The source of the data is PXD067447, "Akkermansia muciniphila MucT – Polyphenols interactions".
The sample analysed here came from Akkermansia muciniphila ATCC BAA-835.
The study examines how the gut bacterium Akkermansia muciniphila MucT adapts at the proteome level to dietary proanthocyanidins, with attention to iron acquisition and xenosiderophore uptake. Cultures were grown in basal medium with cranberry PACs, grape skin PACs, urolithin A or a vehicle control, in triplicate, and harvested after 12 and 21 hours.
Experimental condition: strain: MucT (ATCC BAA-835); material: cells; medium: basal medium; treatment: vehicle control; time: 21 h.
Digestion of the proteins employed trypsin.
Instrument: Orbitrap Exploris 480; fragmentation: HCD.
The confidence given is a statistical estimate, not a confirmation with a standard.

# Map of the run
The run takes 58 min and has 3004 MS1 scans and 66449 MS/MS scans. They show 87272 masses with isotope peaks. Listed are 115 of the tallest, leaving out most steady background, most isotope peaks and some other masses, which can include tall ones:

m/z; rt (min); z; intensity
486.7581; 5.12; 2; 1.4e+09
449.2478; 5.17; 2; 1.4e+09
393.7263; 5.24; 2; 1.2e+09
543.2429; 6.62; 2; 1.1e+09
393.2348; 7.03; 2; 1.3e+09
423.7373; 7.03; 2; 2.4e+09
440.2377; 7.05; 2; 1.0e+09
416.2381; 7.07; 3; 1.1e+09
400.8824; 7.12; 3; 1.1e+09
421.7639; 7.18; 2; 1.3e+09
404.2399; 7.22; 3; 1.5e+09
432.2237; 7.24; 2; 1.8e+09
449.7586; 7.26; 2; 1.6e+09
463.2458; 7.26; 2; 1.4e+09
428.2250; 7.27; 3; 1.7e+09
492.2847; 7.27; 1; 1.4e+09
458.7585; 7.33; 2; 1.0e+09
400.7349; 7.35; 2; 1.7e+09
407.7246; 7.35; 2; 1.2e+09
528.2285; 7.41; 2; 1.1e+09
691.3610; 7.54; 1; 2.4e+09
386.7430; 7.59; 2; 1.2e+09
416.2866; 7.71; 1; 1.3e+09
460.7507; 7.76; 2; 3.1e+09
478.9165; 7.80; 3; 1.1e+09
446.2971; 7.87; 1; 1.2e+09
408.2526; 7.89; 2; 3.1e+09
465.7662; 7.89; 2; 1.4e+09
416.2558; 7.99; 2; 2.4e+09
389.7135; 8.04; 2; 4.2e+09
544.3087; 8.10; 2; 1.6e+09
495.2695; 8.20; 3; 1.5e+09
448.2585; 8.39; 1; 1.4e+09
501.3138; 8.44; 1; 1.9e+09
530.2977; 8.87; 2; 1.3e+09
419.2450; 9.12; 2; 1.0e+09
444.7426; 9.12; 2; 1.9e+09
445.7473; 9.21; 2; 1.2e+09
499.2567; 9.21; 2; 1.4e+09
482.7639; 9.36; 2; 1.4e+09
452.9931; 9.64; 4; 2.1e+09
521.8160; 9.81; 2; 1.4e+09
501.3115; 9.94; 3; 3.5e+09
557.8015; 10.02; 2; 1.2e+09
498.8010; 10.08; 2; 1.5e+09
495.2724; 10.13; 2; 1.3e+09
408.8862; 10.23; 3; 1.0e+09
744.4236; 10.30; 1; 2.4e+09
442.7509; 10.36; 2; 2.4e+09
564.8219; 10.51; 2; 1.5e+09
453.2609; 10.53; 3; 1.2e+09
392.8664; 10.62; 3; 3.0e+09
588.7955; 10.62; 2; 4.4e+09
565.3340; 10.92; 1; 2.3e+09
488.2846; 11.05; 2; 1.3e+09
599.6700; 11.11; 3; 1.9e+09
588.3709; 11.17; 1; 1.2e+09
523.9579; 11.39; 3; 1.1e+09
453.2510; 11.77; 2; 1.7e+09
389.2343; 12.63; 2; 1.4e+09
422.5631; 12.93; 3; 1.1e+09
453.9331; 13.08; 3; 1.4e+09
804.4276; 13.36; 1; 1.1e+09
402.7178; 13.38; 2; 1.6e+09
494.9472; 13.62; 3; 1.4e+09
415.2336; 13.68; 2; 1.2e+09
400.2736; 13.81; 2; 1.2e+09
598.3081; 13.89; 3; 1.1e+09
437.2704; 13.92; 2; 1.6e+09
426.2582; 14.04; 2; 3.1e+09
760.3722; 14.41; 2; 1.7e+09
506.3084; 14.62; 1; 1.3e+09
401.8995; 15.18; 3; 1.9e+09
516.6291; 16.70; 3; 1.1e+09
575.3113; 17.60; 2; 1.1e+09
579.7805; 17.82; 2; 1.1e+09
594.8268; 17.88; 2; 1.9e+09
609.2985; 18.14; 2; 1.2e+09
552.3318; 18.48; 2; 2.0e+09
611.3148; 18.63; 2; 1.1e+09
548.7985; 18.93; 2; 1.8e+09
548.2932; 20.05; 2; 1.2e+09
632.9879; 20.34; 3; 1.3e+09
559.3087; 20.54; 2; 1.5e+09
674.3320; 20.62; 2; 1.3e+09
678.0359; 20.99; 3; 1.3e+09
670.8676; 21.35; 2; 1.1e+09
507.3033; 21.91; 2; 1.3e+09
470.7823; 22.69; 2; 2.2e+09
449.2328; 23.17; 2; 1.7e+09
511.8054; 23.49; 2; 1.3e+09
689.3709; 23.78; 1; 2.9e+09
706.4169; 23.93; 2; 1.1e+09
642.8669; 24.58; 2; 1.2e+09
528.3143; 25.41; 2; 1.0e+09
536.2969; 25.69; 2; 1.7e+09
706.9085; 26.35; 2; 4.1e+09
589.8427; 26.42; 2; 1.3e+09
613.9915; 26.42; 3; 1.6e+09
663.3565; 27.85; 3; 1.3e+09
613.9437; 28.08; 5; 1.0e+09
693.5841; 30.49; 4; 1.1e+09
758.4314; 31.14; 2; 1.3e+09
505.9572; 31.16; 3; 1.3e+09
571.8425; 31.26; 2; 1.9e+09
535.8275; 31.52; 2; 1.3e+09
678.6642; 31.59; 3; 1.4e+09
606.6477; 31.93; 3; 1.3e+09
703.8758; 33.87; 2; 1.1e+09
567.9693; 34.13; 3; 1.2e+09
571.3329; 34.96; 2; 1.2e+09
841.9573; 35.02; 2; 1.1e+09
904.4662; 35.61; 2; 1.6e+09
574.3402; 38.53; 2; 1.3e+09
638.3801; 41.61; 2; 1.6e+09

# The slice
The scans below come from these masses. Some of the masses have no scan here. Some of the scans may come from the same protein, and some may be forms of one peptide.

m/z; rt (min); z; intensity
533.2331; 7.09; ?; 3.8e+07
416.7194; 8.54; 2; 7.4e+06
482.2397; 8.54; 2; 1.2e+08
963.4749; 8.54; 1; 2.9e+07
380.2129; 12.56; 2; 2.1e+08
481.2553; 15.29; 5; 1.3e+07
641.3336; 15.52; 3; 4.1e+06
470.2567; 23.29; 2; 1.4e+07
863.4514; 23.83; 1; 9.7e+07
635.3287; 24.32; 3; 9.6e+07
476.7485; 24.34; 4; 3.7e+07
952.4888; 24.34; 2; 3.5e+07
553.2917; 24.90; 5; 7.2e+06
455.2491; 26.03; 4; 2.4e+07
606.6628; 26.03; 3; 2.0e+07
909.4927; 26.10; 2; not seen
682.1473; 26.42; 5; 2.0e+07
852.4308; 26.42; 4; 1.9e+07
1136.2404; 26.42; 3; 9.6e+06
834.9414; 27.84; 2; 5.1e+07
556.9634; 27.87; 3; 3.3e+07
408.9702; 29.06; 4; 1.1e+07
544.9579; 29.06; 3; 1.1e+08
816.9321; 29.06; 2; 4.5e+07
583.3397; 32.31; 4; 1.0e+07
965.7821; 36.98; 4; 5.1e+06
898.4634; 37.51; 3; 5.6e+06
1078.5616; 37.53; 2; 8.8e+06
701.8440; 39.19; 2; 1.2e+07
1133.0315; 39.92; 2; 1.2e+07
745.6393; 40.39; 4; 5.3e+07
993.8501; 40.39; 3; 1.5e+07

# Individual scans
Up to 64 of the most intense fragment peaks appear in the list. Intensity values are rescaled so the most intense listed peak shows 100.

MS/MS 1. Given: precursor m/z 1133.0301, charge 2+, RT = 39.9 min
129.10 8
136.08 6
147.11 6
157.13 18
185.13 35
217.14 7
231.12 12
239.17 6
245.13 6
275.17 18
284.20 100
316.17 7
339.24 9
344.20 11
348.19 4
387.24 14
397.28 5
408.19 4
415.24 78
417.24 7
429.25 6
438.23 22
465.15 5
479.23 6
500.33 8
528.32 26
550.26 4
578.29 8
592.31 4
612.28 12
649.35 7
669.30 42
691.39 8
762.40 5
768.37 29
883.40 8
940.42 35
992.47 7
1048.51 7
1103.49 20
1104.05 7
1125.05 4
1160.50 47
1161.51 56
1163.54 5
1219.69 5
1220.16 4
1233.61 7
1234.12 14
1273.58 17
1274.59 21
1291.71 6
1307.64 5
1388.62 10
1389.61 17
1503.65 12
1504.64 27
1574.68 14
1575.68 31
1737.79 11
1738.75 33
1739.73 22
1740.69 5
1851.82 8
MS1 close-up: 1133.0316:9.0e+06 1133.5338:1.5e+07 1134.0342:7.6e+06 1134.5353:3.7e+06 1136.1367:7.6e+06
Best candidate: AIVMIYADDLGYGDVGC[Propionamide]YGAK
Probability: 0.90
From: Sulfatase (Amuc_0121, B2ULS2)
Identified fragments:
* 147.11 = y1
* 275.17 = y3
* 438.23 = y4
* 612.28 = y5
* 669.30 = y6
* 768.37 = y7
* 883.40 = y8
* 940.42 = y9
* 1103.49 = y10
* 1160.50 = y11
* 1273.58 = y12
* 1388.62 = y13
* 1503.65 = y14
* 1574.68 = y15
* 185.13 = b2
* 284.20 = b3
* 415.24 = b4
* 528.32 = b5
* 992.47 = b9
* 129.10 = y1-H2O
* 1307.64 = b12-H2O
* 157.13 = a2
* 387.24 = a4
* 500.33 = a5
* 217.14 = MI-CO internal
* 231.12 = VM internal
* 245.13 = MI internal
* 344.20 = IVM internal
* 348.19 = IYA internal
* 408.19 = MIY internal
* 479.23 = MIYA internal
* 136.08 = imm. Y
* 1161.51 = y11+i
* 1274.59 = y12+i

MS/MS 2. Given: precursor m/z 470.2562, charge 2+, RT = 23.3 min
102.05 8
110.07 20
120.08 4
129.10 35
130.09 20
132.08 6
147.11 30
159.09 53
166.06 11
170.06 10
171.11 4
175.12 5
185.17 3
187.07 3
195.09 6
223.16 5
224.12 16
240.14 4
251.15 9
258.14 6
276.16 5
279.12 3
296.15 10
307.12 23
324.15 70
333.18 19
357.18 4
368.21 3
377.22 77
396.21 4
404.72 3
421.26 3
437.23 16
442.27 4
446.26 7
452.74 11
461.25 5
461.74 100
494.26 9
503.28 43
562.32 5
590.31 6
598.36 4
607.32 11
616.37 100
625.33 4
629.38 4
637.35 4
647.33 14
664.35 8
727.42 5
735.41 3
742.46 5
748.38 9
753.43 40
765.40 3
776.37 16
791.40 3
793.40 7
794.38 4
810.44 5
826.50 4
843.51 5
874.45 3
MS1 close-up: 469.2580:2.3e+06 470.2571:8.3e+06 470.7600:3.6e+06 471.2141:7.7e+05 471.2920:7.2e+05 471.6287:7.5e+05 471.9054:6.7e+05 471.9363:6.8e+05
Best candidate: WHLGLGEK
Probability: 0.99
From: Sulfatase (Amuc_0121, B2ULS2)
Identified fragments:
* 147.11 = y1
* 276.16 = y2
* 333.18 = y3
* 446.26 = y4
* 503.28 = y5
* 616.37 = y6
* 753.43 = y7
* 377.22 = y7²⁺
* 324.15 = b2
* 437.23 = b3
* 664.35 = b6
* 793.40 = b7
* 129.10 = y1-H2O
* 130.09 = y1-NH3
* 258.14 = y2-H2O
* 598.36 = y6-H2O
* 735.41 = y7-H2O
* 368.21 = y7-H2O²⁺
* 296.15 = a2
* 765.40 = a7
* 461.25 = p-H2O²⁺
* 461.74 = p-NH3²⁺
* 171.11 = LG internal
* 187.07 = GE internal
* 223.16 = HL-CO internal
* 251.15 = HL internal
* 357.18 = GLGE internal
* 102.05 = imm. E
* 110.07 = imm. H
* 159.09 = imm. W

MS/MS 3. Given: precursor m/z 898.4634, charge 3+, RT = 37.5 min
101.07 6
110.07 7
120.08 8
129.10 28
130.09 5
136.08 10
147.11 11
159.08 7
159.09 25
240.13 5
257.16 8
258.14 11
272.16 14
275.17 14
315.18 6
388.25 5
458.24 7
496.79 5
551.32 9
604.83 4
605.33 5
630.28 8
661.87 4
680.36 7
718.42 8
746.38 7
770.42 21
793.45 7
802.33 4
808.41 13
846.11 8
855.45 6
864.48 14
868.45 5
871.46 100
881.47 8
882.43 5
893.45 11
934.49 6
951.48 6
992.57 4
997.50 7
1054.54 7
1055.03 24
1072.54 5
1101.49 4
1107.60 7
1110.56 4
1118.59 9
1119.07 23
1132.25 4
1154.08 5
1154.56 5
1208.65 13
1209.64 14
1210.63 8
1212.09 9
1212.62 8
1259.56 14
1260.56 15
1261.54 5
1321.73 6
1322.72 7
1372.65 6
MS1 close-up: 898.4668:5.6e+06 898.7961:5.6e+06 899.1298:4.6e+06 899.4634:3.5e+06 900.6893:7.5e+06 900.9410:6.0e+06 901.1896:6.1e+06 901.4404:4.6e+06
Best candidate: SALWKDEENADIITDKAIEYIQK
Probability: 0.99
From: Sulfatase (Amuc_0121, B2ULS2)
Identified fragments:
* 147.11 = y1
* 275.17 = y2
* 388.25 = y3
* 551.32 = y4
* 680.36 = y5
* 793.45 = y6
* 864.48 = y7
* 992.57 = y8
* 496.79 = y8²⁺
* 1107.60 = y9
* 1208.65 = y10
* 604.83 = y10²⁺
* 1321.73 = y11
* 1054.54 = y18²⁺
* 1118.59 = y19²⁺
* 159.08 = b2
* 272.16 = b3
* 458.24 = b4
* 1259.56 = b11
* 630.28 = b11²⁺
* 1372.65 = b12
* 129.10 = y1-H2O
* 130.09 = y1-NH3
* 257.16 = y2-H2O
* 258.14 = y2-NH3
* 101.07 = imm. Q
* 136.08 = imm. Y
* 159.09 = imm. W
* 605.33 = y10²⁺+i
* 1209.64 = y10+i
* 1260.56 = b11+i

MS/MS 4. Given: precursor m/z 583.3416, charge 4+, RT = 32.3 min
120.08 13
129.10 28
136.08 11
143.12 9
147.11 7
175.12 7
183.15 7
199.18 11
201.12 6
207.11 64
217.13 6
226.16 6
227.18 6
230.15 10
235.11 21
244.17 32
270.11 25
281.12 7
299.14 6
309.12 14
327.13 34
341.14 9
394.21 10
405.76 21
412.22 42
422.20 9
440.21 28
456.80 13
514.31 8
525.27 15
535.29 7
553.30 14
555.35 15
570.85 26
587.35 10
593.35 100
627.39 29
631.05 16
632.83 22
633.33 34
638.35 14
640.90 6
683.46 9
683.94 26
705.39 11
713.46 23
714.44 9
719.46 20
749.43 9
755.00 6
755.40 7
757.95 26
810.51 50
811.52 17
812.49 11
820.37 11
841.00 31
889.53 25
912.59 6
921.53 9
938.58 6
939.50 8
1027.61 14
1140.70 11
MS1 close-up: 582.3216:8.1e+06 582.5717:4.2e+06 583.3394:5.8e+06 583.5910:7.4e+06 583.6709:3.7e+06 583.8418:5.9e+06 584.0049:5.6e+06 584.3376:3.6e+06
Best candidate: EGT[Dehydrated]GILPGDAALIIDTKKPTLPK
Probability: 0.60
Alternative assignments: E[Dehydrated]GTGILPGDAALIIDTKKPTLPK (confidence 0.25)
Too few site-determining ions to place the modification firmly.
From: Sulfatase (Amuc_0121, B2ULS2)
Identified fragments (best match):
* 147.11 = y1
* 244.17 = y2
* 555.35 = y5
* 912.59 = y8
* 456.80 = y8²⁺
* 1027.61 = y9
* 514.31 = y9²⁺
* 1140.70 = y10
* 570.85 = y10²⁺
* 627.39 = y11²⁺
* 683.94 = y12²⁺
* 719.46 = y13²⁺
* 812.49 = y15²⁺
* 841.00 = y16²⁺
* 889.53 = y17²⁺
* 593.35 = y17³⁺
* 631.05 = y18³⁺
* 270.11 = b3
* 327.13 = b4
* 440.21 = b5
* 553.30 = b6
* 129.10 = y1-H2O
* 226.16 = y2-H2O
* 309.12 = b4-H2O
* 422.20 = b5-H2O
* 535.29 = b6-H2O
* 299.14 = a4
* 199.18 = IL-CO internal
* 227.18 = IL internal
* 230.15 = TK internal
* 341.14 = PGDA internal
* 525.27 = PGDAAL internal

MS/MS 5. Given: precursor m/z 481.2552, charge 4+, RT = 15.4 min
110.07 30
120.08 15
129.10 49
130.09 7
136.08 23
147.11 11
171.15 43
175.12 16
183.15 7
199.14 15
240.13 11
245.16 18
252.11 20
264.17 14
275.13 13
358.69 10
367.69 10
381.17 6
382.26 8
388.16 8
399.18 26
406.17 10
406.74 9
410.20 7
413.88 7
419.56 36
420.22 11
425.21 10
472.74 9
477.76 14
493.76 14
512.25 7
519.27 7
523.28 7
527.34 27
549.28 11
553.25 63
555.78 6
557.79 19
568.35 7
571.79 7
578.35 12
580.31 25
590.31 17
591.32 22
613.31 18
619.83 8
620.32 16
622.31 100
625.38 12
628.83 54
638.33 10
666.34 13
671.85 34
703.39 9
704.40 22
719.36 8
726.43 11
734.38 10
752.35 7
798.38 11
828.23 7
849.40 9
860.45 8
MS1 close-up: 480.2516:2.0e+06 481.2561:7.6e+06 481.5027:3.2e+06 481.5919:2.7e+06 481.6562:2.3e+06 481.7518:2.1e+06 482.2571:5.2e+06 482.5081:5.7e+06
Best candidate: HNFPGLPNGKDNKDQLK
Probability: 0.99
From: Sulfatase (Amuc_0121, B2ULS2)
Identified fragments:
* 147.11 = y1
* 860.45 = y7
* 523.28 = y9²⁺
* 580.31 = y10²⁺
* 628.83 = y11²⁺
* 419.56 = y11³⁺
* 252.11 = b2
* 399.18 = b3
* 553.25 = b5
* 666.34 = b6
* 512.25 = b14³⁺
* 129.10 = y1-H2O
* 130.09 = y1-NH3
* 571.79 = y10-NH3²⁺
* 619.83 = y11-H2O²⁺
* 620.32 = y11-NH3²⁺
* 381.17 = b3-H2O
* 110.07 = imm. H
* 120.08 = imm. F

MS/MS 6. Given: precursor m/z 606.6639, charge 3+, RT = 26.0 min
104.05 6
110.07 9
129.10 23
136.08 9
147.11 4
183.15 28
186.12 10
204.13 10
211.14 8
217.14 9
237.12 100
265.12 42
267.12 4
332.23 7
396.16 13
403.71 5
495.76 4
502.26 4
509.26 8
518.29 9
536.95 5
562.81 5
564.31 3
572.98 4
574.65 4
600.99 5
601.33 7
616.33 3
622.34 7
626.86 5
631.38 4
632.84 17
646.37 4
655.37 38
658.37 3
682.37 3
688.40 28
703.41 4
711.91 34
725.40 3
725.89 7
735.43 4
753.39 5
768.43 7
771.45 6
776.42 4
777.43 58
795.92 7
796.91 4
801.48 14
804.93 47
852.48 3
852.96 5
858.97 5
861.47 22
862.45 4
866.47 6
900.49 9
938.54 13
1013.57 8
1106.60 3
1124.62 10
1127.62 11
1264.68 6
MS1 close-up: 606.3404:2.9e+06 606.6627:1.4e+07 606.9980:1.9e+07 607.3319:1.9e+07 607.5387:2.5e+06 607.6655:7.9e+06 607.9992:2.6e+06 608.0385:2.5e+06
Best candidate: TYMIGKWHLGLGEKGK
Probability: 0.99
From: Sulfatase (Amuc_0121, B2ULS2)
Identified fragments:
* 147.11 = y1
* 204.13 = y2
* 332.23 = y3
* 518.29 = y5
* 631.38 = y6
* 688.40 = y7
* 801.48 = y8
* 938.54 = y9
* 1124.62 = y10
* 562.81 = y10²⁺
* 626.86 = y11²⁺
* 655.37 = y12²⁺
* 711.91 = y13²⁺
* 777.43 = y14²⁺
* 858.97 = y15²⁺
* 572.98 = y15³⁺
* 265.12 = b2
* 396.16 = b3
* 509.26 = b8²⁺
* 129.10 = y1-H2O
* 186.12 = y2-H2O
* 1106.60 = y10-H2O
* 646.37 = y12-H2O²⁺
* 703.41 = y13-NH3²⁺
* 768.43 = y14-H2O²⁺
* 237.12 = a2
* 600.99 = p-NH3³⁺
* 104.05 = imm. M
* 110.07 = imm. H
* 136.08 = imm. Y
* 601.33 = p-NH3³⁺+i

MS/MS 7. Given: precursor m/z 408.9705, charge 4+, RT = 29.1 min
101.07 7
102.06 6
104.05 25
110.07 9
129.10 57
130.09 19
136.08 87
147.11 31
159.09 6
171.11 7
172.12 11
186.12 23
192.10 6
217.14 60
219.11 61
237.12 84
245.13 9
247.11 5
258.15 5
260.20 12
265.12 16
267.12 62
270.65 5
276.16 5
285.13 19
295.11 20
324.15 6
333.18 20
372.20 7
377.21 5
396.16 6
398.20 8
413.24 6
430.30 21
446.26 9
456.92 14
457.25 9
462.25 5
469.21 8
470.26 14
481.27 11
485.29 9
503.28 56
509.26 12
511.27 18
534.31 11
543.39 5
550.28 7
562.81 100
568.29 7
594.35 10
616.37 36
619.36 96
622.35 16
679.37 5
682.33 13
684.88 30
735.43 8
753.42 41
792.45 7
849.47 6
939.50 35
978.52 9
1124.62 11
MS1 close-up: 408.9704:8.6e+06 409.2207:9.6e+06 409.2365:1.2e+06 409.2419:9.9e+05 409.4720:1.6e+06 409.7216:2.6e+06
Compared with scan 6, this peptide measures about 185.12 Da lighter. Shared peaks include scan 6's b2, b3, b8²⁺ and y1. Moved by the same mass: scan 6's y5 to 333.18 (y3 here), y6 to 446.26 (y4 here), y7 to 503.28 (y5 here), y8 to 616.37 (y6 here), y9 to 753.42 (y7 here).
Best candidate: TYMIGKWHLGLGEK
Probability: 0.99
From: Sulfatase (Amuc_0121, B2ULS2)
Identified fragments:
* 147.11 = y1
* 276.16 = y2
* 333.18 = y3
* 446.26 = y4
* 503.28 = y5
* 616.37 = y6
* 753.42 = y7
* 377.21 = y7²⁺
* 939.50 = y8
* 470.26 = y8²⁺
* 534.31 = y9²⁺
* 1124.62 = y10
* 562.81 = y10²⁺
* 619.36 = y11²⁺
* 413.24 = y11³⁺
* 684.88 = y12²⁺
* 456.92 = y12³⁺
* 511.27 = y13³⁺
* 265.12 = b2
* 396.16 = b3
* 509.26 = b8²⁺
* 679.37 = b12²⁺
* 129.10 = y1-H2O
* 130.09 = y1-NH3
* 258.15 = y2-H2O
* 247.11 = b2-H2O
* 237.12 = a2
* 171.11 = IG internal
* 186.12 = GK internal
* 217.14 = MI-CO internal
* 245.13 = MI internal
* 267.12 = YM-CO internal
* 295.11 = YM internal
* 324.15 = WH internal
* 372.20 = GKW internal
* 485.29 = IGKW internal
* 102.06 = imm. E
* 104.05 = imm. M
* 110.07 = imm. H
* 136.08 = imm. Y
* 159.09 = imm. W
Probably co-isolated: FHPSVNLGILK (3+, m/z 408.91): y2 260.20, b2 285.13, y4 430.30, y5 543.39, b5 568.29, b6 682.33

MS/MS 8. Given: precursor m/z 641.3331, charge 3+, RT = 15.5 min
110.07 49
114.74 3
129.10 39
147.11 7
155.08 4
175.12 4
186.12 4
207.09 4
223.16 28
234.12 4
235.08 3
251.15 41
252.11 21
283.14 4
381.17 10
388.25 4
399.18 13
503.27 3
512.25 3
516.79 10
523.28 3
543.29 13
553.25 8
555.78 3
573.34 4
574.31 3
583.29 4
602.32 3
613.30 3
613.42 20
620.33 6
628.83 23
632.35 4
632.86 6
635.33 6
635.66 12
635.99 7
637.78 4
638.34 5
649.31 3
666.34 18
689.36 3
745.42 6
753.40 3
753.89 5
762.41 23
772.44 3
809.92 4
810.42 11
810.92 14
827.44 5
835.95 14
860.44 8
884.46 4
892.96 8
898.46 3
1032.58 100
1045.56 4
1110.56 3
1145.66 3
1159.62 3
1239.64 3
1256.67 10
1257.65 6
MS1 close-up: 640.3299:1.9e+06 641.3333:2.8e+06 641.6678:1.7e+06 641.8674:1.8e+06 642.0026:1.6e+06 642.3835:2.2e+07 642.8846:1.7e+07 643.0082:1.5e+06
Same neutral mass as scan 5, in a different charge state and at about the same time. Recurring here: that scan's b2, b3, b5, b6, y1, y7, y9²⁺ and y11²⁺.
Best candidate: HNFPGLPNGKDNKDQLK
Probability: 0.99
From: Sulfatase (Amuc_0121, B2ULS2)
Identified fragments:
* 147.11 = y1
* 388.25 = y3
* 745.42 = y6
* 860.44 = y7
* 1045.56 = y9
* 523.28 = y9²⁺
* 1159.62 = y10
* 1256.67 = y11
* 628.83 = y11²⁺
* 762.41 = y14²⁺
* 835.95 = y15²⁺
* 892.96 = y16²⁺
* 252.11 = b2
* 399.18 = b3
* 553.25 = b5
* 666.34 = b6
* 129.10 = y1-H2O
* 1239.64 = y11-NH3
* 753.89 = y14-NH3²⁺
* 827.44 = y15-NH3²⁺
* 884.46 = y16-NH3²⁺
* 235.08 = b2-NH3
* 381.17 = b3-H2O
* 649.31 = b6-NH3
* 638.34 = a6
* 635.33 = p-H2O³⁺
* 635.66 = p-NH3³⁺
* 155.08 = PG internal
* 186.12 = GK internal
* 512.25 = PNGKD internal
* 110.07 = imm. H

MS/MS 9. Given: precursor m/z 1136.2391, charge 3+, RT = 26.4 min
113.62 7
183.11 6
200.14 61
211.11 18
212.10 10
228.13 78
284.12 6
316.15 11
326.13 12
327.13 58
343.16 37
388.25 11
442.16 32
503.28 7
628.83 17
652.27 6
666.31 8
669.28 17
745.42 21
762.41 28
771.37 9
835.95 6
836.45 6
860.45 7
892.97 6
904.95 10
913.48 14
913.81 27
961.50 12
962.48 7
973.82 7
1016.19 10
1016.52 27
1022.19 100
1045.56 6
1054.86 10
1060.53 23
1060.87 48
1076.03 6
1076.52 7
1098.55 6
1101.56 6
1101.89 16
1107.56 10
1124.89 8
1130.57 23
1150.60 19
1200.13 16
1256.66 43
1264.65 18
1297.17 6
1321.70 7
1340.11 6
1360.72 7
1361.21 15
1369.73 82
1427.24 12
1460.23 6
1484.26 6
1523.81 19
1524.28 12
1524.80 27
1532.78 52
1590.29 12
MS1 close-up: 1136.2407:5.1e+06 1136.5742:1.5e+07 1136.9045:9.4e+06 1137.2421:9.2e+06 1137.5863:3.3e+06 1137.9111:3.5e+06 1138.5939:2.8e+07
Against scan 8, this peptide measures about 1484.72 Da heavier. The peaks in common include that scan's y6, y7, y9, y11, y11²⁺, y14²⁺, y15²⁺ and y16²⁺.
Best candidate: NLDPNDPIEVSYKHNFPGLPNGKDNKDQLK
Probability: 0.99
From: Sulfatase (Amuc_0121, B2ULS2)
Identified fragments:
* 388.25 = y3
* 503.28 = y4
* 745.42 = y6
* 860.45 = y7
* 1045.56 = y9
* 1256.66 = y11
* 628.83 = y11²⁺
* 1523.81 = y14
* 762.41 = y14²⁺
* 835.95 = y15²⁺
* 892.97 = y16²⁺
* 961.50 = y17²⁺
* 1150.60 = y20²⁺
* 1200.13 = y21²⁺
* 1264.65 = y22²⁺
* 1427.24 = y25²⁺
* 1484.26 = y26²⁺
* 1532.78 = y27²⁺
* 1022.19 = y27³⁺
* 1590.29 = y28²⁺
* 1060.53 = y28³⁺
* 228.13 = b2
* 343.16 = b3
* 669.28 = b6
* 1076.03 = b19²⁺
* 1098.55 = y19-NH3²⁺
* 1360.72 = y24-H2O²⁺
* 1361.21 = y24-NH3²⁺
* 1524.28 = y27-NH3²⁺
* 211.11 = b2-NH3
* 326.13 = b3-NH3
* 652.27 = b6-NH3
* 200.14 = a2
* 1130.57 = p-NH3³⁺
* 212.10 = PN internal
* 316.15 = EVS internal
* 327.13 = DPN internal
* 442.16 = DPND internal
* 666.31 = PNDPIE internal
* 836.45 = y15²⁺+i
* 1060.87 = y28³⁺+i

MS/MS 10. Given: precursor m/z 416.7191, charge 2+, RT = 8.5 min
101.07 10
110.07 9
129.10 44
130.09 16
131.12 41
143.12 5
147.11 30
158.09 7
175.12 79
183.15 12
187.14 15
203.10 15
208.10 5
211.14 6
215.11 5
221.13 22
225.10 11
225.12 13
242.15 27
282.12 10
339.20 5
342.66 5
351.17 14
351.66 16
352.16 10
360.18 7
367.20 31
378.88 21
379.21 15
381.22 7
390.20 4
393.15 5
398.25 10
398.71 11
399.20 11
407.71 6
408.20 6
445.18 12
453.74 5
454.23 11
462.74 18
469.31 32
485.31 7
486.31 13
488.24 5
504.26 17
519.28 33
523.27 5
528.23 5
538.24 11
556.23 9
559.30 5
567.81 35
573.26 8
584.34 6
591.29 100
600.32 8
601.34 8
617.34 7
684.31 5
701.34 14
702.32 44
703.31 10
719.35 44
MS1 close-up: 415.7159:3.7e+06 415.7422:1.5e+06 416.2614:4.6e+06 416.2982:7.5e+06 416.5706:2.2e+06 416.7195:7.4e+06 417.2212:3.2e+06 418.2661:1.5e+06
Best candidate: LQSHGYK
Probability: 0.99
From: Sulfatase (Amuc_0121, B2ULS2)
Identified fragments:
* 147.11 = y1
* 367.20 = y3
* 504.26 = y4
* 591.29 = y5
* 719.35 = y6
* 360.18 = y6²⁺
* 242.15 = b2
* 523.27 = b5
* 129.10 = y1-H2O
* 130.09 = y1-NH3
* 701.34 = y6-H2O
* 702.32 = y6-NH3
* 351.17 = y6-H2O²⁺
* 351.66 = y6-NH3²⁺
* 225.12 = b2-NH3
* 282.12 = SHG internal
* 101.07 = imm. Q
* 110.07 = imm. H

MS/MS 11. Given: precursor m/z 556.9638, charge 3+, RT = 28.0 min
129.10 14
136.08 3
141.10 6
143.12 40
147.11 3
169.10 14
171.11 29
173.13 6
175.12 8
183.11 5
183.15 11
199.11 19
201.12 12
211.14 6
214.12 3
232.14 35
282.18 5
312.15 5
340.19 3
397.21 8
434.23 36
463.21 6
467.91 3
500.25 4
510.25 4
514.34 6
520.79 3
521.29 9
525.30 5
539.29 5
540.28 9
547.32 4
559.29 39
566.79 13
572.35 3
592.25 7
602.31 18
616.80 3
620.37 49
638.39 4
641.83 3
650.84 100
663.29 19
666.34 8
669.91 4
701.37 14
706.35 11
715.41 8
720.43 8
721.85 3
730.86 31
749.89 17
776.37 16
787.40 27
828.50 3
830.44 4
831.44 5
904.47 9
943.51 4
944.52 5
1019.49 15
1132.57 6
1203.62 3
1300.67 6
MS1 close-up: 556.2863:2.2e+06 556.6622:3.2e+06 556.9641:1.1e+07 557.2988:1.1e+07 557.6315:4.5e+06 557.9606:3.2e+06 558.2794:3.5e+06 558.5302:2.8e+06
Best candidate: GIPTPAIDKLAEQGCR
Probability: 0.99
From: Sulfatase (Amuc_0121, B2ULS2)
Identified fragments:
* 175.12 = y1
* 463.21 = y4
* 592.25 = y5
* 663.29 = y6
* 776.37 = y7
* 904.47 = y8
* 1019.49 = y9
* 510.25 = y9²⁺
* 1132.57 = y10
* 566.79 = y10²⁺
* 1203.62 = y11
* 602.31 = y11²⁺
* 1300.67 = y12
* 650.84 = y12²⁺
* 701.37 = y13²⁺
* 467.91 = y13³⁺
* 749.89 = y14²⁺
* 171.11 = b2
* 641.83 = y12-H2O²⁺
* 143.12 = a2
* 141.10 = PA-CO internal
* 169.10 = PA internal
* 183.15 = IP-CO internal
* 199.11 = PT internal
* 211.14 = IP internal
* 282.18 = PAI internal
* 397.21 = PAID internal
* 525.30 = PAIDK internal
* 638.39 = PAIDKL internal

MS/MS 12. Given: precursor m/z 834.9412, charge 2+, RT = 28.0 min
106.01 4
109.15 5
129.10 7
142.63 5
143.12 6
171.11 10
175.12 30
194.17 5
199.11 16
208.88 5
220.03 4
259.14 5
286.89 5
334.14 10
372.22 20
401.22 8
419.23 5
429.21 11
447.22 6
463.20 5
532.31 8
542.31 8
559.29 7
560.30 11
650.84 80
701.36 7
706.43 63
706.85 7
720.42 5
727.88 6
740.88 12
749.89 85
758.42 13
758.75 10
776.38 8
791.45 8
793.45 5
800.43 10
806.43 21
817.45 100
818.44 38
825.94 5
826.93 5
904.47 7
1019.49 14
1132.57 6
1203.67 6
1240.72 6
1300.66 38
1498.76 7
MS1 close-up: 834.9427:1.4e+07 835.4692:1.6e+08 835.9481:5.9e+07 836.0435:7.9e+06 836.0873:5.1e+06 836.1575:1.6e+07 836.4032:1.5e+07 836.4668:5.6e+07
Same neutral mass as scan 11, at another charge and at about the same time. Shared peaks include scan 11's y7, y8, y9, y10, y12, y12²⁺, y13²⁺ and y14²⁺.
Best candidate: GIPTPAIDKLAEQGCR
Probability: 0.99
From: Sulfatase (Amuc_0121, B2ULS2)
Identified fragments:
* 175.12 = y1
* 463.20 = y4
* 776.38 = y7
* 904.47 = y8
* 1019.49 = y9
* 1132.57 = y10
* 1300.66 = y12
* 650.84 = y12²⁺
* 701.36 = y13²⁺
* 1498.76 = y14
* 749.89 = y14²⁺
* 806.43 = y15²⁺
* 171.11 = b2
* 740.88 = y14-H2O²⁺
* 143.12 = a2
* 825.94 = p-H2O²⁺
* 199.11 = PT internal

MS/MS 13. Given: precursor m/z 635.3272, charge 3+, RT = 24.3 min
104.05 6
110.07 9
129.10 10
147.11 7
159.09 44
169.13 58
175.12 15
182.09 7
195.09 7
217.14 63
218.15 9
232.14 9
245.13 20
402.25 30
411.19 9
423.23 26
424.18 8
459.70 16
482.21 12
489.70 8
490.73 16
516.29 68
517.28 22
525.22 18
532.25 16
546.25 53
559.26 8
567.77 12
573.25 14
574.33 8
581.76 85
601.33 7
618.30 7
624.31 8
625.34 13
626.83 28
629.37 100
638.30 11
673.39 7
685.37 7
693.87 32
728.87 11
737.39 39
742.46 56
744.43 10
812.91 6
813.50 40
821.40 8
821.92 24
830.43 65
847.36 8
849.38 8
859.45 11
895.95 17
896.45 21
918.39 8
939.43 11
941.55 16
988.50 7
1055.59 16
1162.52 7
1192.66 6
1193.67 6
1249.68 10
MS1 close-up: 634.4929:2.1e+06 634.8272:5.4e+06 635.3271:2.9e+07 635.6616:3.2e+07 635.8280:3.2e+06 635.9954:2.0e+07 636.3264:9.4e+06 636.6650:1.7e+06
Best candidate: LMWSHGHNQAIINGIGR
Probability: 0.99
From: Sulfatase (Amuc_0121, B2ULS2)
Identified fragments:
* 175.12 = y1
* 232.14 = y2
* 402.25 = y4
* 516.29 = y5
* 629.37 = y6
* 742.46 = y7
* 813.50 = y8
* 941.55 = y9
* 1055.59 = y10
* 1192.66 = y11
* 1249.68 = y12
* 625.34 = y12²⁺
* 693.87 = y13²⁺
* 737.39 = y14²⁺
* 830.43 = y15²⁺
* 895.95 = y16²⁺
* 245.13 = b2
* 849.38 = b7
* 482.21 = b8²⁺
* 546.25 = b9²⁺
* 1162.52 = b10
* 581.76 = b10²⁺
* 638.30 = b11²⁺
* 728.87 = y14-NH3²⁺
* 821.92 = y15-NH3²⁺
* 573.25 = b10-NH3²⁺
* 217.14 = a2
* 195.09 = HG internal
* 104.05 = imm. M
* 110.07 = imm. H
* 159.09 = imm. W
* 896.45 = y16²⁺+i
* 1193.67 = y11+i

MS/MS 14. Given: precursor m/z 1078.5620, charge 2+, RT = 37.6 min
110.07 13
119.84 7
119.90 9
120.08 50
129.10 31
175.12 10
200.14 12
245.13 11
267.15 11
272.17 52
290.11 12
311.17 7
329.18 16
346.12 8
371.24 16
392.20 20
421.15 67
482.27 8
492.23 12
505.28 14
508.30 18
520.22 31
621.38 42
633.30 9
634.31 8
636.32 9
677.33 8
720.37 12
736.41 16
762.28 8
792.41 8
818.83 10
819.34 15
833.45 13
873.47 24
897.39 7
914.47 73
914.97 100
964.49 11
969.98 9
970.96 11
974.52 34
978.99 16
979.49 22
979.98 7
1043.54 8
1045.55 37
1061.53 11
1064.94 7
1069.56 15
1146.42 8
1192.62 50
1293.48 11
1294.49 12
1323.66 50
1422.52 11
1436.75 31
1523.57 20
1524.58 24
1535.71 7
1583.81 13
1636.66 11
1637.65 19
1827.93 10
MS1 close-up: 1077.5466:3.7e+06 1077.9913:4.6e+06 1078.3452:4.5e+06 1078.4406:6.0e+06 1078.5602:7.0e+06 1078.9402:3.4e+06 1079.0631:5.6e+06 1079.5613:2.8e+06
Best candidate: AKEPFFLMFATHDIHVPR
Probability: 0.99
From: Sulfatase (Amuc_0121, B2ULS2)
Identified fragments:
* 175.12 = y1
* 272.17 = y2
* 371.24 = y3
* 508.30 = y4
* 621.38 = y5
* 736.41 = y6
* 873.47 = y7
* 974.52 = y8
* 1045.55 = y9
* 1192.62 = y10
* 1323.66 = y11
* 1436.75 = y12
* 1583.81 = y13
* 792.41 = y13²⁺
* 1827.93 = y15
* 914.47 = y15²⁺
* 978.99 = y16²⁺
* 200.14 = b2
* 329.18 = b3
* 720.37 = b6
* 833.45 = b7
* 964.49 = b8
* 969.98 = y16-H2O²⁺
* 311.17 = b3-H2O
* 1069.56 = p-H2O²⁺
* 245.13 = PF internal
* 392.20 = PFF internal
* 505.28 = PFFL internal
* 636.32 = PFFLM internal
* 110.07 = imm. H
* 120.08 = imm. F
* 914.97 = y15²⁺+i
* 979.49 = y16²⁺+i

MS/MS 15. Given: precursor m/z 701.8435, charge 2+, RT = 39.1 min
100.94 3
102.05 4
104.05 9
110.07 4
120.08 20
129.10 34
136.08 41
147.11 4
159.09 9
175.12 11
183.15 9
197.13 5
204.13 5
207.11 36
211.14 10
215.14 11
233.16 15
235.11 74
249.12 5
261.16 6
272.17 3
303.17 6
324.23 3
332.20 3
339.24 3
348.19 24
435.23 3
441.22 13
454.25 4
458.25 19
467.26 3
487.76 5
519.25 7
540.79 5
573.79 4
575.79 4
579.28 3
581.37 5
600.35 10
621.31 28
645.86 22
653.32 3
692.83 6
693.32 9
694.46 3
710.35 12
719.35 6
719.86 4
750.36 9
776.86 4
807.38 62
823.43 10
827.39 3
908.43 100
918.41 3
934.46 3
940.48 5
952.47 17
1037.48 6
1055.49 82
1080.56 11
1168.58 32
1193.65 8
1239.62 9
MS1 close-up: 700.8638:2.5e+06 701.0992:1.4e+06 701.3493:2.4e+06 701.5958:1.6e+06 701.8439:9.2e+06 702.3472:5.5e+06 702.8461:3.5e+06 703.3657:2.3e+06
Best candidate: YALFTGEYPWR
Probability: 0.99
From: Sulfatase (Amuc_0121, B2ULS2)
Identified fragments:
* 175.12 = y1
* 458.25 = y3
* 621.31 = y4
* 750.36 = y5
* 807.38 = y6
* 908.43 = y7
* 1055.49 = y8
* 1168.58 = y9
* 1239.62 = y10
* 235.11 = b2
* 348.19 = b3
* 653.32 = b6
* 441.22 = y3-NH3
* 1037.48 = y8-H2O
* 519.25 = y8-H2O²⁺
* 575.79 = y9-H2O²⁺
* 207.11 = a2
* 233.16 = LF-CO internal
* 249.12 = FT internal
* 261.16 = LF internal
* 332.20 = ALF internal
* 102.05 = imm. E
* 120.08 = imm. F
* 136.08 = imm. Y
* 159.09 = imm. W

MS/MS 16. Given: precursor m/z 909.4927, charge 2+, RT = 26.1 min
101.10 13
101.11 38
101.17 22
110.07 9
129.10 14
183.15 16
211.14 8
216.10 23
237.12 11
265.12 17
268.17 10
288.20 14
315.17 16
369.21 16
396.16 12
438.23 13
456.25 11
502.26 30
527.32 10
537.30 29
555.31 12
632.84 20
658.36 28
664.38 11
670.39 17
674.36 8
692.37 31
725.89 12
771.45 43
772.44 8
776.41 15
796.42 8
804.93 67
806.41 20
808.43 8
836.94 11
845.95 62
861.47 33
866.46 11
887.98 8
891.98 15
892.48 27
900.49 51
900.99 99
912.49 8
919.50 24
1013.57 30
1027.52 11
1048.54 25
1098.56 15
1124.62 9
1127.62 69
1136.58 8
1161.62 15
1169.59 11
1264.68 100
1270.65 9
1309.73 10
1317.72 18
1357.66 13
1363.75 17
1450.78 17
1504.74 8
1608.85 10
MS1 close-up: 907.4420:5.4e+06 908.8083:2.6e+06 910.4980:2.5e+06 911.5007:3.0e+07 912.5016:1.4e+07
Same neutral mass as scan 6, in a different charge state and at about the same time. Shared peaks include that scan's b2, b3 and y10.
Best candidate: TYMIGKWHLGLGEKGK
Probability: 0.90
From: Sulfatase (Amuc_0121, B2ULS2)
Identified fragments:
* 1124.62 = y10
* 1309.73 = y12
* 265.12 = b2
* 396.16 = b3
* 129.10 = y1-H2O
* 670.39 = y7-H2O
* 1169.59 = b10-H2O
* 237.12 = a2
* 900.49 = p-H2O²⁺
* 900.99 = p-NH3²⁺
* 110.07 = imm. H
Probably co-isolated: SQVFSTAADNQPAVDIR (2+, m/z 909.95): b2 216.10, y2 288.20, b3 315.17, y8 912.49, y9 1027.52, y10 1098.56, y13 1357.66, y14 1504.74

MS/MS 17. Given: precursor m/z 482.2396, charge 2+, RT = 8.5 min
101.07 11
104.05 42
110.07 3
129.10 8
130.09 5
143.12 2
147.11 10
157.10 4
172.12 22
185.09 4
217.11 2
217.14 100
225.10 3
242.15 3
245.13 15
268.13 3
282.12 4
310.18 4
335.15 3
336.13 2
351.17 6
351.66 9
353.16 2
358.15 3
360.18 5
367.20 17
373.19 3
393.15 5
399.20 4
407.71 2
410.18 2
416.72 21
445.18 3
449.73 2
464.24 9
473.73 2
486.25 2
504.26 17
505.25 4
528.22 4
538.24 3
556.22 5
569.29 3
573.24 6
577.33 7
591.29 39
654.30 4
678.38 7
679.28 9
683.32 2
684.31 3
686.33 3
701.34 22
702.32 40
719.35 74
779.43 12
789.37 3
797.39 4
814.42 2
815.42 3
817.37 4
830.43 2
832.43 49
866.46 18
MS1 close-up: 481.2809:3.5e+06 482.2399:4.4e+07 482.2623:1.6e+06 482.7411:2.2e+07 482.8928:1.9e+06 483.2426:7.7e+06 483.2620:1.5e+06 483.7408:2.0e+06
Relative to scan 10, this peptide measures about 131.04 Da heavier. The two peak together, so the shorter may have broken off the longer in the ion source. The peaks in common include scan 10's y1, y3, y4, y5, y6 and y6²⁺. Moved by the same mass: scan 10's b2 to 373.19 (b3 here), b5 to 654.30 (b6 here).
Best candidate: MLQSHGYK
Probability: 0.99
From: Sulfatase (Amuc_0121, B2ULS2)
Identified fragments:
* 147.11 = y1
* 310.18 = y2
* 367.20 = y3
* 504.26 = y4
* 591.29 = y5
* 719.35 = y6
* 360.18 = y6²⁺
* 832.43 = y7
* 416.72 = y7²⁺
* 245.13 = b2
* 373.19 = b3
* 654.30 = b6
* 817.37 = b7
* 129.10 = y1-H2O
* 130.09 = y1-NH3
* 486.25 = y4-H2O
* 701.34 = y6-H2O
* 702.32 = y6-NH3
* 351.17 = y6-H2O²⁺
* 351.66 = y6-NH3²⁺
* 814.42 = y7-H2O
* 407.71 = y7-H2O²⁺
* 217.14 = a2
* 789.37 = a7
* 473.73 = p-NH3²⁺
* 225.10 = SH internal
* 242.15 = LQ internal
* 282.12 = SHG internal
* 335.15 = QSH-H2O internal
* 353.16 = QSH internal
* 358.15 = HGY internal
* 410.18 = QSHG internal
* 445.18 = SHGY internal
* 101.07 = imm. Q
* 104.05 = imm. M
* 110.07 = imm. H

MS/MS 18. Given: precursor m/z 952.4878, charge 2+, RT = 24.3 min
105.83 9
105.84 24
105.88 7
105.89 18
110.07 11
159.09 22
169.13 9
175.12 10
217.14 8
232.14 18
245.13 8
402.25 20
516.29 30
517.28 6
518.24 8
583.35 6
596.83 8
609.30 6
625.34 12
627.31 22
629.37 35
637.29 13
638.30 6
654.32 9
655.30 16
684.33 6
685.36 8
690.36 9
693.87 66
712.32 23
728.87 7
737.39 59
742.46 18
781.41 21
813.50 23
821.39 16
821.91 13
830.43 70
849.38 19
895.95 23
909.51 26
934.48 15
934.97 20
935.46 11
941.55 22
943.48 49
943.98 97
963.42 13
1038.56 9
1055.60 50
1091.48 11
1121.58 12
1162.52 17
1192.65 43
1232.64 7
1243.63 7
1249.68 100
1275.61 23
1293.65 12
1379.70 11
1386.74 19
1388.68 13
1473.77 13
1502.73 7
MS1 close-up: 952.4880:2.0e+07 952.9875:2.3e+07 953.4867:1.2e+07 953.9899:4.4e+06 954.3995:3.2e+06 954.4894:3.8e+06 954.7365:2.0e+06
The same neutral mass as scan 13, in a different charge state and at about the same time. Recurring here: that scan's y10, y11, y12, y12²⁺, y13²⁺, y14²⁺, y15²⁺ and y16²⁺.
Best candidate: LMWSHGHNQAIINGIGR
Probability: 0.99
From: Sulfatase (Amuc_0121, B2ULS2)
Identified fragments:
* 175.12 = y1
* 232.14 = y2
* 402.25 = y4
* 516.29 = y5
* 629.37 = y6
* 742.46 = y7
* 813.50 = y8
* 941.55 = y9
* 1055.60 = y10
* 1192.65 = y11
* 596.83 = y11²⁺
* 1249.68 = y12
* 625.34 = y12²⁺
* 1386.74 = y13
* 693.87 = y13²⁺
* 1473.77 = y14
* 737.39 = y14²⁺
* 830.43 = y15²⁺
* 895.95 = y16²⁺
* 245.13 = b2
* 518.24 = b4
* 655.30 = b5
* 712.32 = b6
* 849.38 = b7
* 963.42 = b8
* 1091.48 = b9
* 1162.52 = b10
* 1275.61 = b11
* 638.30 = b11²⁺
* 1388.68 = b12
* 1502.73 = b13
* 1038.56 = y10-NH3
* 1232.64 = y12-NH3
* 685.36 = y13-NH3²⁺
* 728.87 = y14-NH3²⁺
* 821.91 = y15-NH3²⁺
* 637.29 = b5-H2O
* 217.14 = a2
* 627.31 = a5
* 684.33 = a6
* 943.48 = p-H2O²⁺
* 943.98 = p-NH3²⁺
* 110.07 = imm. H
* 159.09 = imm. W

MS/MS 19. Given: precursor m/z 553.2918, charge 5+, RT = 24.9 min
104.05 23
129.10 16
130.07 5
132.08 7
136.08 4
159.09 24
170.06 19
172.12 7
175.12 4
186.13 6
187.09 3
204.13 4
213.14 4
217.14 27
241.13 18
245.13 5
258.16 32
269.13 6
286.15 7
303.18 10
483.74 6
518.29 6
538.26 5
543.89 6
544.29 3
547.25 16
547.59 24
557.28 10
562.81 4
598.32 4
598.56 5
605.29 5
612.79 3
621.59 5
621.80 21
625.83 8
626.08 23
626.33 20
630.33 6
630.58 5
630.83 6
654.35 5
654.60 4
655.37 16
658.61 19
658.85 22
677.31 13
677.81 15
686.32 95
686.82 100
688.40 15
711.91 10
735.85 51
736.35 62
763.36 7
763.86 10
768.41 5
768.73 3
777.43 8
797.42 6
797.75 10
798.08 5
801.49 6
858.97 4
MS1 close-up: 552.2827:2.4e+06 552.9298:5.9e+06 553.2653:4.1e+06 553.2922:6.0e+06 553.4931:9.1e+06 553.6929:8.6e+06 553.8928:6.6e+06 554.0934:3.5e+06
Relative to scan 6, this peptide measures about 944.45 Da heavier. Recurring here: scan 6's y5, y7, y8, y10²⁺, y12²⁺, y13²⁺, y14²⁺ and y15²⁺.
Best candidate: MLQSHGYKTYMIGKWHLGLGEKGK
Probability: 0.99
From: Sulfatase (Amuc_0121, B2ULS2)
Identified fragments:
* 204.13 = y2
* 518.29 = y5
* 688.40 = y7
* 801.49 = y8
* 562.81 = y10²⁺
* 655.37 = y12²⁺
* 711.91 = y13²⁺
* 777.43 = y14²⁺
* 858.97 = y15²⁺
* 768.41 = y20³⁺
* 797.42 = y21³⁺
* 245.13 = b2
* 605.29 = b10²⁺
* 129.10 = y1-H2O
* 217.14 = a2
* 104.05 = imm. M
* 136.08 = imm. Y
* 159.09 = imm. W
* 797.75 = y21³⁺+i

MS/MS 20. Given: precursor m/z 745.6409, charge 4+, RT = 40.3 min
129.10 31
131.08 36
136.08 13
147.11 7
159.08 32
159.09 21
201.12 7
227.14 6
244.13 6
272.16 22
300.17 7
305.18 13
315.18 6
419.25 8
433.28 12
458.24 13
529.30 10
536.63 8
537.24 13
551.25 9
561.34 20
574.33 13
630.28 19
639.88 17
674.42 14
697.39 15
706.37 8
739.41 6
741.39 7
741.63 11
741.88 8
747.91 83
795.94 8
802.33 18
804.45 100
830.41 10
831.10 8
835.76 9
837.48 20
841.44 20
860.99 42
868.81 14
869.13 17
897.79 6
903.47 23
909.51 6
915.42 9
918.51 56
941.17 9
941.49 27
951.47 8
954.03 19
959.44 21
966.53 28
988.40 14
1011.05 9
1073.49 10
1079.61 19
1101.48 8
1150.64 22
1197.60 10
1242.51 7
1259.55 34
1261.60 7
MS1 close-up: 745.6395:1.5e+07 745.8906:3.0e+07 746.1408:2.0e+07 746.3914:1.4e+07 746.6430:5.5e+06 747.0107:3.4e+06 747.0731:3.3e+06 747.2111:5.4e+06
Against scan 3, this peptide measures about 286.17 Da heavier. Shared peaks include that scan's b2, b3, b4, b11, b11²⁺ and y1. Shifted by that mass: that scan's y2 to 561.34 (y5 here), y3 to 674.42 (y6 here), y4 to 837.48 (y7 here), y5 to 966.53 (y8 here), y6 to 1079.61 (y9 here).
Best candidate: SALWKDEENADIITDKAIEYIQKSAK
Probability: 0.99
From: Sulfatase (Amuc_0121, B2ULS2)
Identified fragments:
* 147.11 = y1
* 305.18 = y3
* 433.28 = y4
* 561.34 = y5
* 674.42 = y6
* 837.48 = y7
* 419.25 = y7²⁺
* 966.53 = y8
* 1079.61 = y9
* 1150.64 = y10
* 639.88 = y11²⁺
* 697.39 = y12²⁺
* 747.91 = y13²⁺
* 804.45 = y14²⁺
* 536.63 = y14³⁺
* 860.99 = y15²⁺
* 574.33 = y15³⁺
* 918.51 = y16²⁺
* 954.03 = y17²⁺
* 1011.05 = y18²⁺
* 1197.60 = y21²⁺
* 841.44 = y22³⁺
* 903.47 = y23³⁺
* 941.17 = y24³⁺
* 159.08 = b2
* 272.16 = b3
* 458.24 = b4
* 830.41 = b7
* 959.44 = b8
* 1073.49 = b9
* 1259.55 = b11
* 630.28 = b11²⁺
* 129.10 = y1-H2O
* 201.12 = y2-NH3
* 739.41 = y13-NH3²⁺
* 795.94 = y14-NH3²⁺
* 909.51 = y16-H2O²⁺
* 1242.51 = b11-NH3
* 131.08 = a2
* 741.39 = p-NH3⁴⁺
* 244.13 = KD internal
* 300.17 = LW internal
* 315.18 = WK internal
* 136.08 = imm. Y
* 159.09 = imm. W

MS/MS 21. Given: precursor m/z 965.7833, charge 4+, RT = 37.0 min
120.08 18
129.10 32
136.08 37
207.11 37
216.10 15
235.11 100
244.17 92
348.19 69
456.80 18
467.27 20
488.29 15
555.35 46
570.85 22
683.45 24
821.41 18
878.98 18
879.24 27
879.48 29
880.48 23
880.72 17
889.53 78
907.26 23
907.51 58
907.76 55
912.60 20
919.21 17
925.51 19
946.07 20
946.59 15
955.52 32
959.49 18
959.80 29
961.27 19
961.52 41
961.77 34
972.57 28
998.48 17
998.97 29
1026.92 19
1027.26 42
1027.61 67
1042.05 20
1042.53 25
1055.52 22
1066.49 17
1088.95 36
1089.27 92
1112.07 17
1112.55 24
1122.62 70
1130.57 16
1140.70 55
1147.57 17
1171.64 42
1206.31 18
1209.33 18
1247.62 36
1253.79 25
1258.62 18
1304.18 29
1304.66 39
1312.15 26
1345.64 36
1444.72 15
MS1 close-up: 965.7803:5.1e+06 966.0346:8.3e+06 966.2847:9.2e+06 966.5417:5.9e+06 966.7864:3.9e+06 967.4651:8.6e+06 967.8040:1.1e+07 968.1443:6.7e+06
Best candidate: YALFTGEYPWRKEGTGILPGDAALIIDTKKPTLPK
Probability: 0.99
From: Sulfatase (Amuc_0121, B2ULS2)
Identified fragments:
* 244.17 = y2
* 555.35 = y5
* 683.45 = y6
* 912.60 = y8
* 456.80 = y8²⁺
* 1027.61 = y9
* 1140.70 = y10
* 570.85 = y10²⁺
* 1253.79 = y11
* 889.53 = y17²⁺
* 946.07 = y18²⁺
* 972.57 = y27³⁺
* 1026.92 = y28³⁺
* 1088.95 = y30³⁺
* 1122.62 = y31³⁺
* 1171.64 = y32³⁺
* 878.98 = y32⁴⁺
* 1209.33 = y33³⁺
* 907.26 = y33⁴⁺
* 235.11 = b2
* 348.19 = b3
* 821.41 = b13²⁺
* 1042.05 = b18²⁺
* 1247.62 = b23²⁺
* 1304.18 = b24²⁺
* 1206.31 = b33³⁺
* 129.10 = y1-H2O
* 207.11 = a2
* 961.27 = p-H2O⁴⁺
* 961.52 = p-NH3⁴⁺
* 216.10 = GTG internal
* 120.08 = imm. F
* 136.08 = imm. Y
* 879.24 = y32⁴⁺+i
* 879.48 = y32⁴⁺+2i
* 907.51 = y33⁴⁺+i
* 907.76 = y33⁴⁺+2i
* 961.77 = p-NH3⁴⁺+i
* 1027.26 = y28³⁺+i
* 1089.27 = y30³⁺+i

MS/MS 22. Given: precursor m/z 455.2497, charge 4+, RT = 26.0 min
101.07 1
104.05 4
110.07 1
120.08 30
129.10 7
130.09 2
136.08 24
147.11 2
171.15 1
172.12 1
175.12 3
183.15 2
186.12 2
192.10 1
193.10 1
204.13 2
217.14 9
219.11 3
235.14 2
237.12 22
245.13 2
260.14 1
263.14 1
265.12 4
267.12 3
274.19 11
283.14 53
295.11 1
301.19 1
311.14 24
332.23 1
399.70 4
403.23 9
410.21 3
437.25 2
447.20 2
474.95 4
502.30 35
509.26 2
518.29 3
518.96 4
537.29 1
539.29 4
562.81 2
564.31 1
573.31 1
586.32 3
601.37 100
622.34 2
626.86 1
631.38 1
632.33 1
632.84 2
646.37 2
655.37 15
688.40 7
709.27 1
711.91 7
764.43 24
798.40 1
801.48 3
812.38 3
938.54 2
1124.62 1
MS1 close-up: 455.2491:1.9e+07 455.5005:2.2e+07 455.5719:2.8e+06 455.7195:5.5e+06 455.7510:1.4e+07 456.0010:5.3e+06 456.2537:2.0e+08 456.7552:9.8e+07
Same neutral mass as scan 6, in a different charge state and at about the same time. The peaks in common include that scan's y7, y8, y9, y10, y10²⁺, y11²⁺, y12²⁺ and y13²⁺.
Best candidate: TYMIGKWHLGLGEKGK
Probability: 0.99
From: Sulfatase (Amuc_0121, B2ULS2)
Identified fragments:
* 147.11 = y1
* 204.13 = y2
* 332.23 = y3
* 518.29 = y5
* 631.38 = y6
* 688.40 = y7
* 801.48 = y8
* 938.54 = y9
* 1124.62 = y10
* 562.81 = y10²⁺
* 626.86 = y11²⁺
* 655.37 = y12²⁺
* 437.25 = y12³⁺
* 711.91 = y13²⁺
* 474.95 = y13³⁺
* 265.12 = b2
* 129.10 = y1-H2O
* 130.09 = y1-NH3
* 186.12 = y2-H2O
* 646.37 = y12-H2O²⁺
* 237.12 = a2
* 509.26 = GKWH internal
* 104.05 = imm. M
* 110.07 = imm. H
* 136.08 = imm. Y

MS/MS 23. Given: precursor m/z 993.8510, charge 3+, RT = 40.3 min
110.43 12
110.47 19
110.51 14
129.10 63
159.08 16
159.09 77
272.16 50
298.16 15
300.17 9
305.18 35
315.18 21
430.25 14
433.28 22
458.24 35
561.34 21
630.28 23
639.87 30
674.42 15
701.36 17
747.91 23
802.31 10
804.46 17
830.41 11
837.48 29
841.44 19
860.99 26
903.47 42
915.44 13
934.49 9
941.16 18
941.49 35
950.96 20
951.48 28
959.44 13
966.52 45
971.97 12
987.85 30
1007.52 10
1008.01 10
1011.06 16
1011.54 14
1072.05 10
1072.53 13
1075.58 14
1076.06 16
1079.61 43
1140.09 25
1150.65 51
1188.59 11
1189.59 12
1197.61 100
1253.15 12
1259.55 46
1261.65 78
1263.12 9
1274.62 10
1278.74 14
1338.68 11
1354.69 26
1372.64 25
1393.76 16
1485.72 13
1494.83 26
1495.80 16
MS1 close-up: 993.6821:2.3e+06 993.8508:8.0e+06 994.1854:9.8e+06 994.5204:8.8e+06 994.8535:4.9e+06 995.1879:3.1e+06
The same neutral mass as scan 20, at another charge and at about the same time. The peaks in common include scan 20's y11²⁺, y13²⁺, y14²⁺, y15²⁺, y18²⁺, y21²⁺, y23³⁺ and y24³⁺.
Best candidate: SALWKDEENADIITDKAIEYIQKSAK
Probability: 0.99
From: Sulfatase (Amuc_0121, B2ULS2)
Identified fragments:
* 305.18 = y3
* 433.28 = y4
* 561.34 = y5
* 674.42 = y6
* 837.48 = y7
* 966.52 = y8
* 1079.61 = y9
* 1150.65 = y10
* 1278.74 = y11
* 639.87 = y11²⁺
* 1393.76 = y12
* 1494.83 = y13
* 747.91 = y13²⁺
* 804.46 = y14²⁺
* 860.99 = y15²⁺
* 1011.06 = y18²⁺
* 1075.58 = y19²⁺
* 1140.09 = y20²⁺
* 1197.61 = y21²⁺
* 1261.65 = y22²⁺
* 1354.69 = y23²⁺
* 903.47 = y23³⁺
* 941.16 = y24³⁺
* 159.08 = b2
* 272.16 = b3
* 458.24 = b4
* 701.36 = b6
* 830.41 = b7
* 959.44 = b8
* 1259.55 = b11
* 630.28 = b11²⁺
* 1372.64 = b12
* 1485.72 = b13
* 915.44 = b16²⁺
* 950.96 = b17²⁺
* 1007.52 = b18²⁺
* 1072.05 = b19²⁺
* 129.10 = y1-H2O
* 1188.59 = y21-H2O²⁺
* 1253.15 = y22-NH3²⁺
* 430.25 = a4
* 987.85 = p-H2O³⁺
* 300.17 = LW internal
* 315.18 = WK internal
* 159.09 = imm. W
* 941.49 = y24³⁺+i

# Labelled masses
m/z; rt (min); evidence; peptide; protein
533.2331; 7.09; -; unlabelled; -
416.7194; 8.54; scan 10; LQSHGYK; Sulfatase (B2ULS2)
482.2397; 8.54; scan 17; MLQSHGYK; Sulfatase (B2ULS2)
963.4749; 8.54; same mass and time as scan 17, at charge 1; MLQSHGYK; Sulfatase (B2ULS2)
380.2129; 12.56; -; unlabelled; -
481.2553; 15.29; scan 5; HNFPGLPNGKDNKDQLK; Sulfatase (B2ULS2)
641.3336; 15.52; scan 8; HNFPGLPNGKDNKDQLK; Sulfatase (B2ULS2)
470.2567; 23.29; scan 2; WHLGLGEK; Sulfatase (B2ULS2)
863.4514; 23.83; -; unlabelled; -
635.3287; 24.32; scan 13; LMWSHGHNQAIINGIGR; Sulfatase (B2ULS2)
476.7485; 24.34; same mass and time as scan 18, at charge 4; LMWSHGHNQAIINGIGR; Sulfatase (B2ULS2)
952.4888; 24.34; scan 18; LMWSHGHNQAIINGIGR; Sulfatase (B2ULS2)
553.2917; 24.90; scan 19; MLQSHGYKTYMIGKWHLGLGEKGK; Sulfatase (B2ULS2)
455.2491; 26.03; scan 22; TYMIGKWHLGLGEKGK; Sulfatase (B2ULS2)
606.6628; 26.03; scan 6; TYMIGKWHLGLGEKGK; Sulfatase (B2ULS2)
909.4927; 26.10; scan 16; TYMIGKWHLGLGEKGK; Sulfatase (B2ULS2)
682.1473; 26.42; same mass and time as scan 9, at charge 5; NLDPNDPIEVSYKHNFPGLPNGKDNKDQLK; Sulfatase (B2ULS2)
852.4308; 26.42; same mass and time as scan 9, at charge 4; NLDPNDPIEVSYKHNFPGLPNGKDNKDQLK; Sulfatase (B2ULS2)
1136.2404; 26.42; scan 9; NLDPNDPIEVSYKHNFPGLPNGKDNKDQLK; Sulfatase (B2ULS2)
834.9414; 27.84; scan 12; GIPTPAIDKLAEQGCR; Sulfatase (B2ULS2)
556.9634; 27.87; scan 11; GIPTPAIDKLAEQGCR; Sulfatase (B2ULS2)
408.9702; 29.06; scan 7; TYMIGKWHLGLGEK; Sulfatase (B2ULS2)
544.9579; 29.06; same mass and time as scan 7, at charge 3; TYMIGKWHLGLGEK; Sulfatase (B2ULS2)
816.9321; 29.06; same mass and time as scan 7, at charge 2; TYMIGKWHLGLGEK; Sulfatase (B2ULS2)
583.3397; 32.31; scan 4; EGT[Dehydrated]GILPGDAALIIDTKKPTLPK (site uncertain); Sulfatase (B2ULS2)
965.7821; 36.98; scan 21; YALFTGEYPWRKEGTGILPGDAALIIDTKKPTLPK; Sulfatase (B2ULS2)
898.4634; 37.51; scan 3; SALWKDEENADIITDKAIEYIQK; Sulfatase (B2ULS2)
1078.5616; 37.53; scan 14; AKEPFFLMFATHDIHVPR; Sulfatase (B2ULS2)
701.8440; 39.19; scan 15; YALFTGEYPWR; Sulfatase (B2ULS2)
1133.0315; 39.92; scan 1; AIVMIYADDLGYGDVGC[Propionamide]YGAK; Sulfatase (B2ULS2)
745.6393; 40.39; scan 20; SALWKDEENADIITDKAIEYIQKSAK; Sulfatase (B2ULS2)
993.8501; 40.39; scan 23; SALWKDEENADIITDKAIEYIQKSAK; Sulfatase (B2ULS2)

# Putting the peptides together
- Scans 1, 2, 3, 4, 5, 6, 7, 8, 9, 10, 11, 12, 13, 14, 15, 16, 17, 18, 19, 20, 21, 22 and 23: 17 peptides of Sulfatase (Amuc_0121, B2ULS2). These scans cover residues 31-67, 83-141, 183-229 and 238-281 of its 526 residues.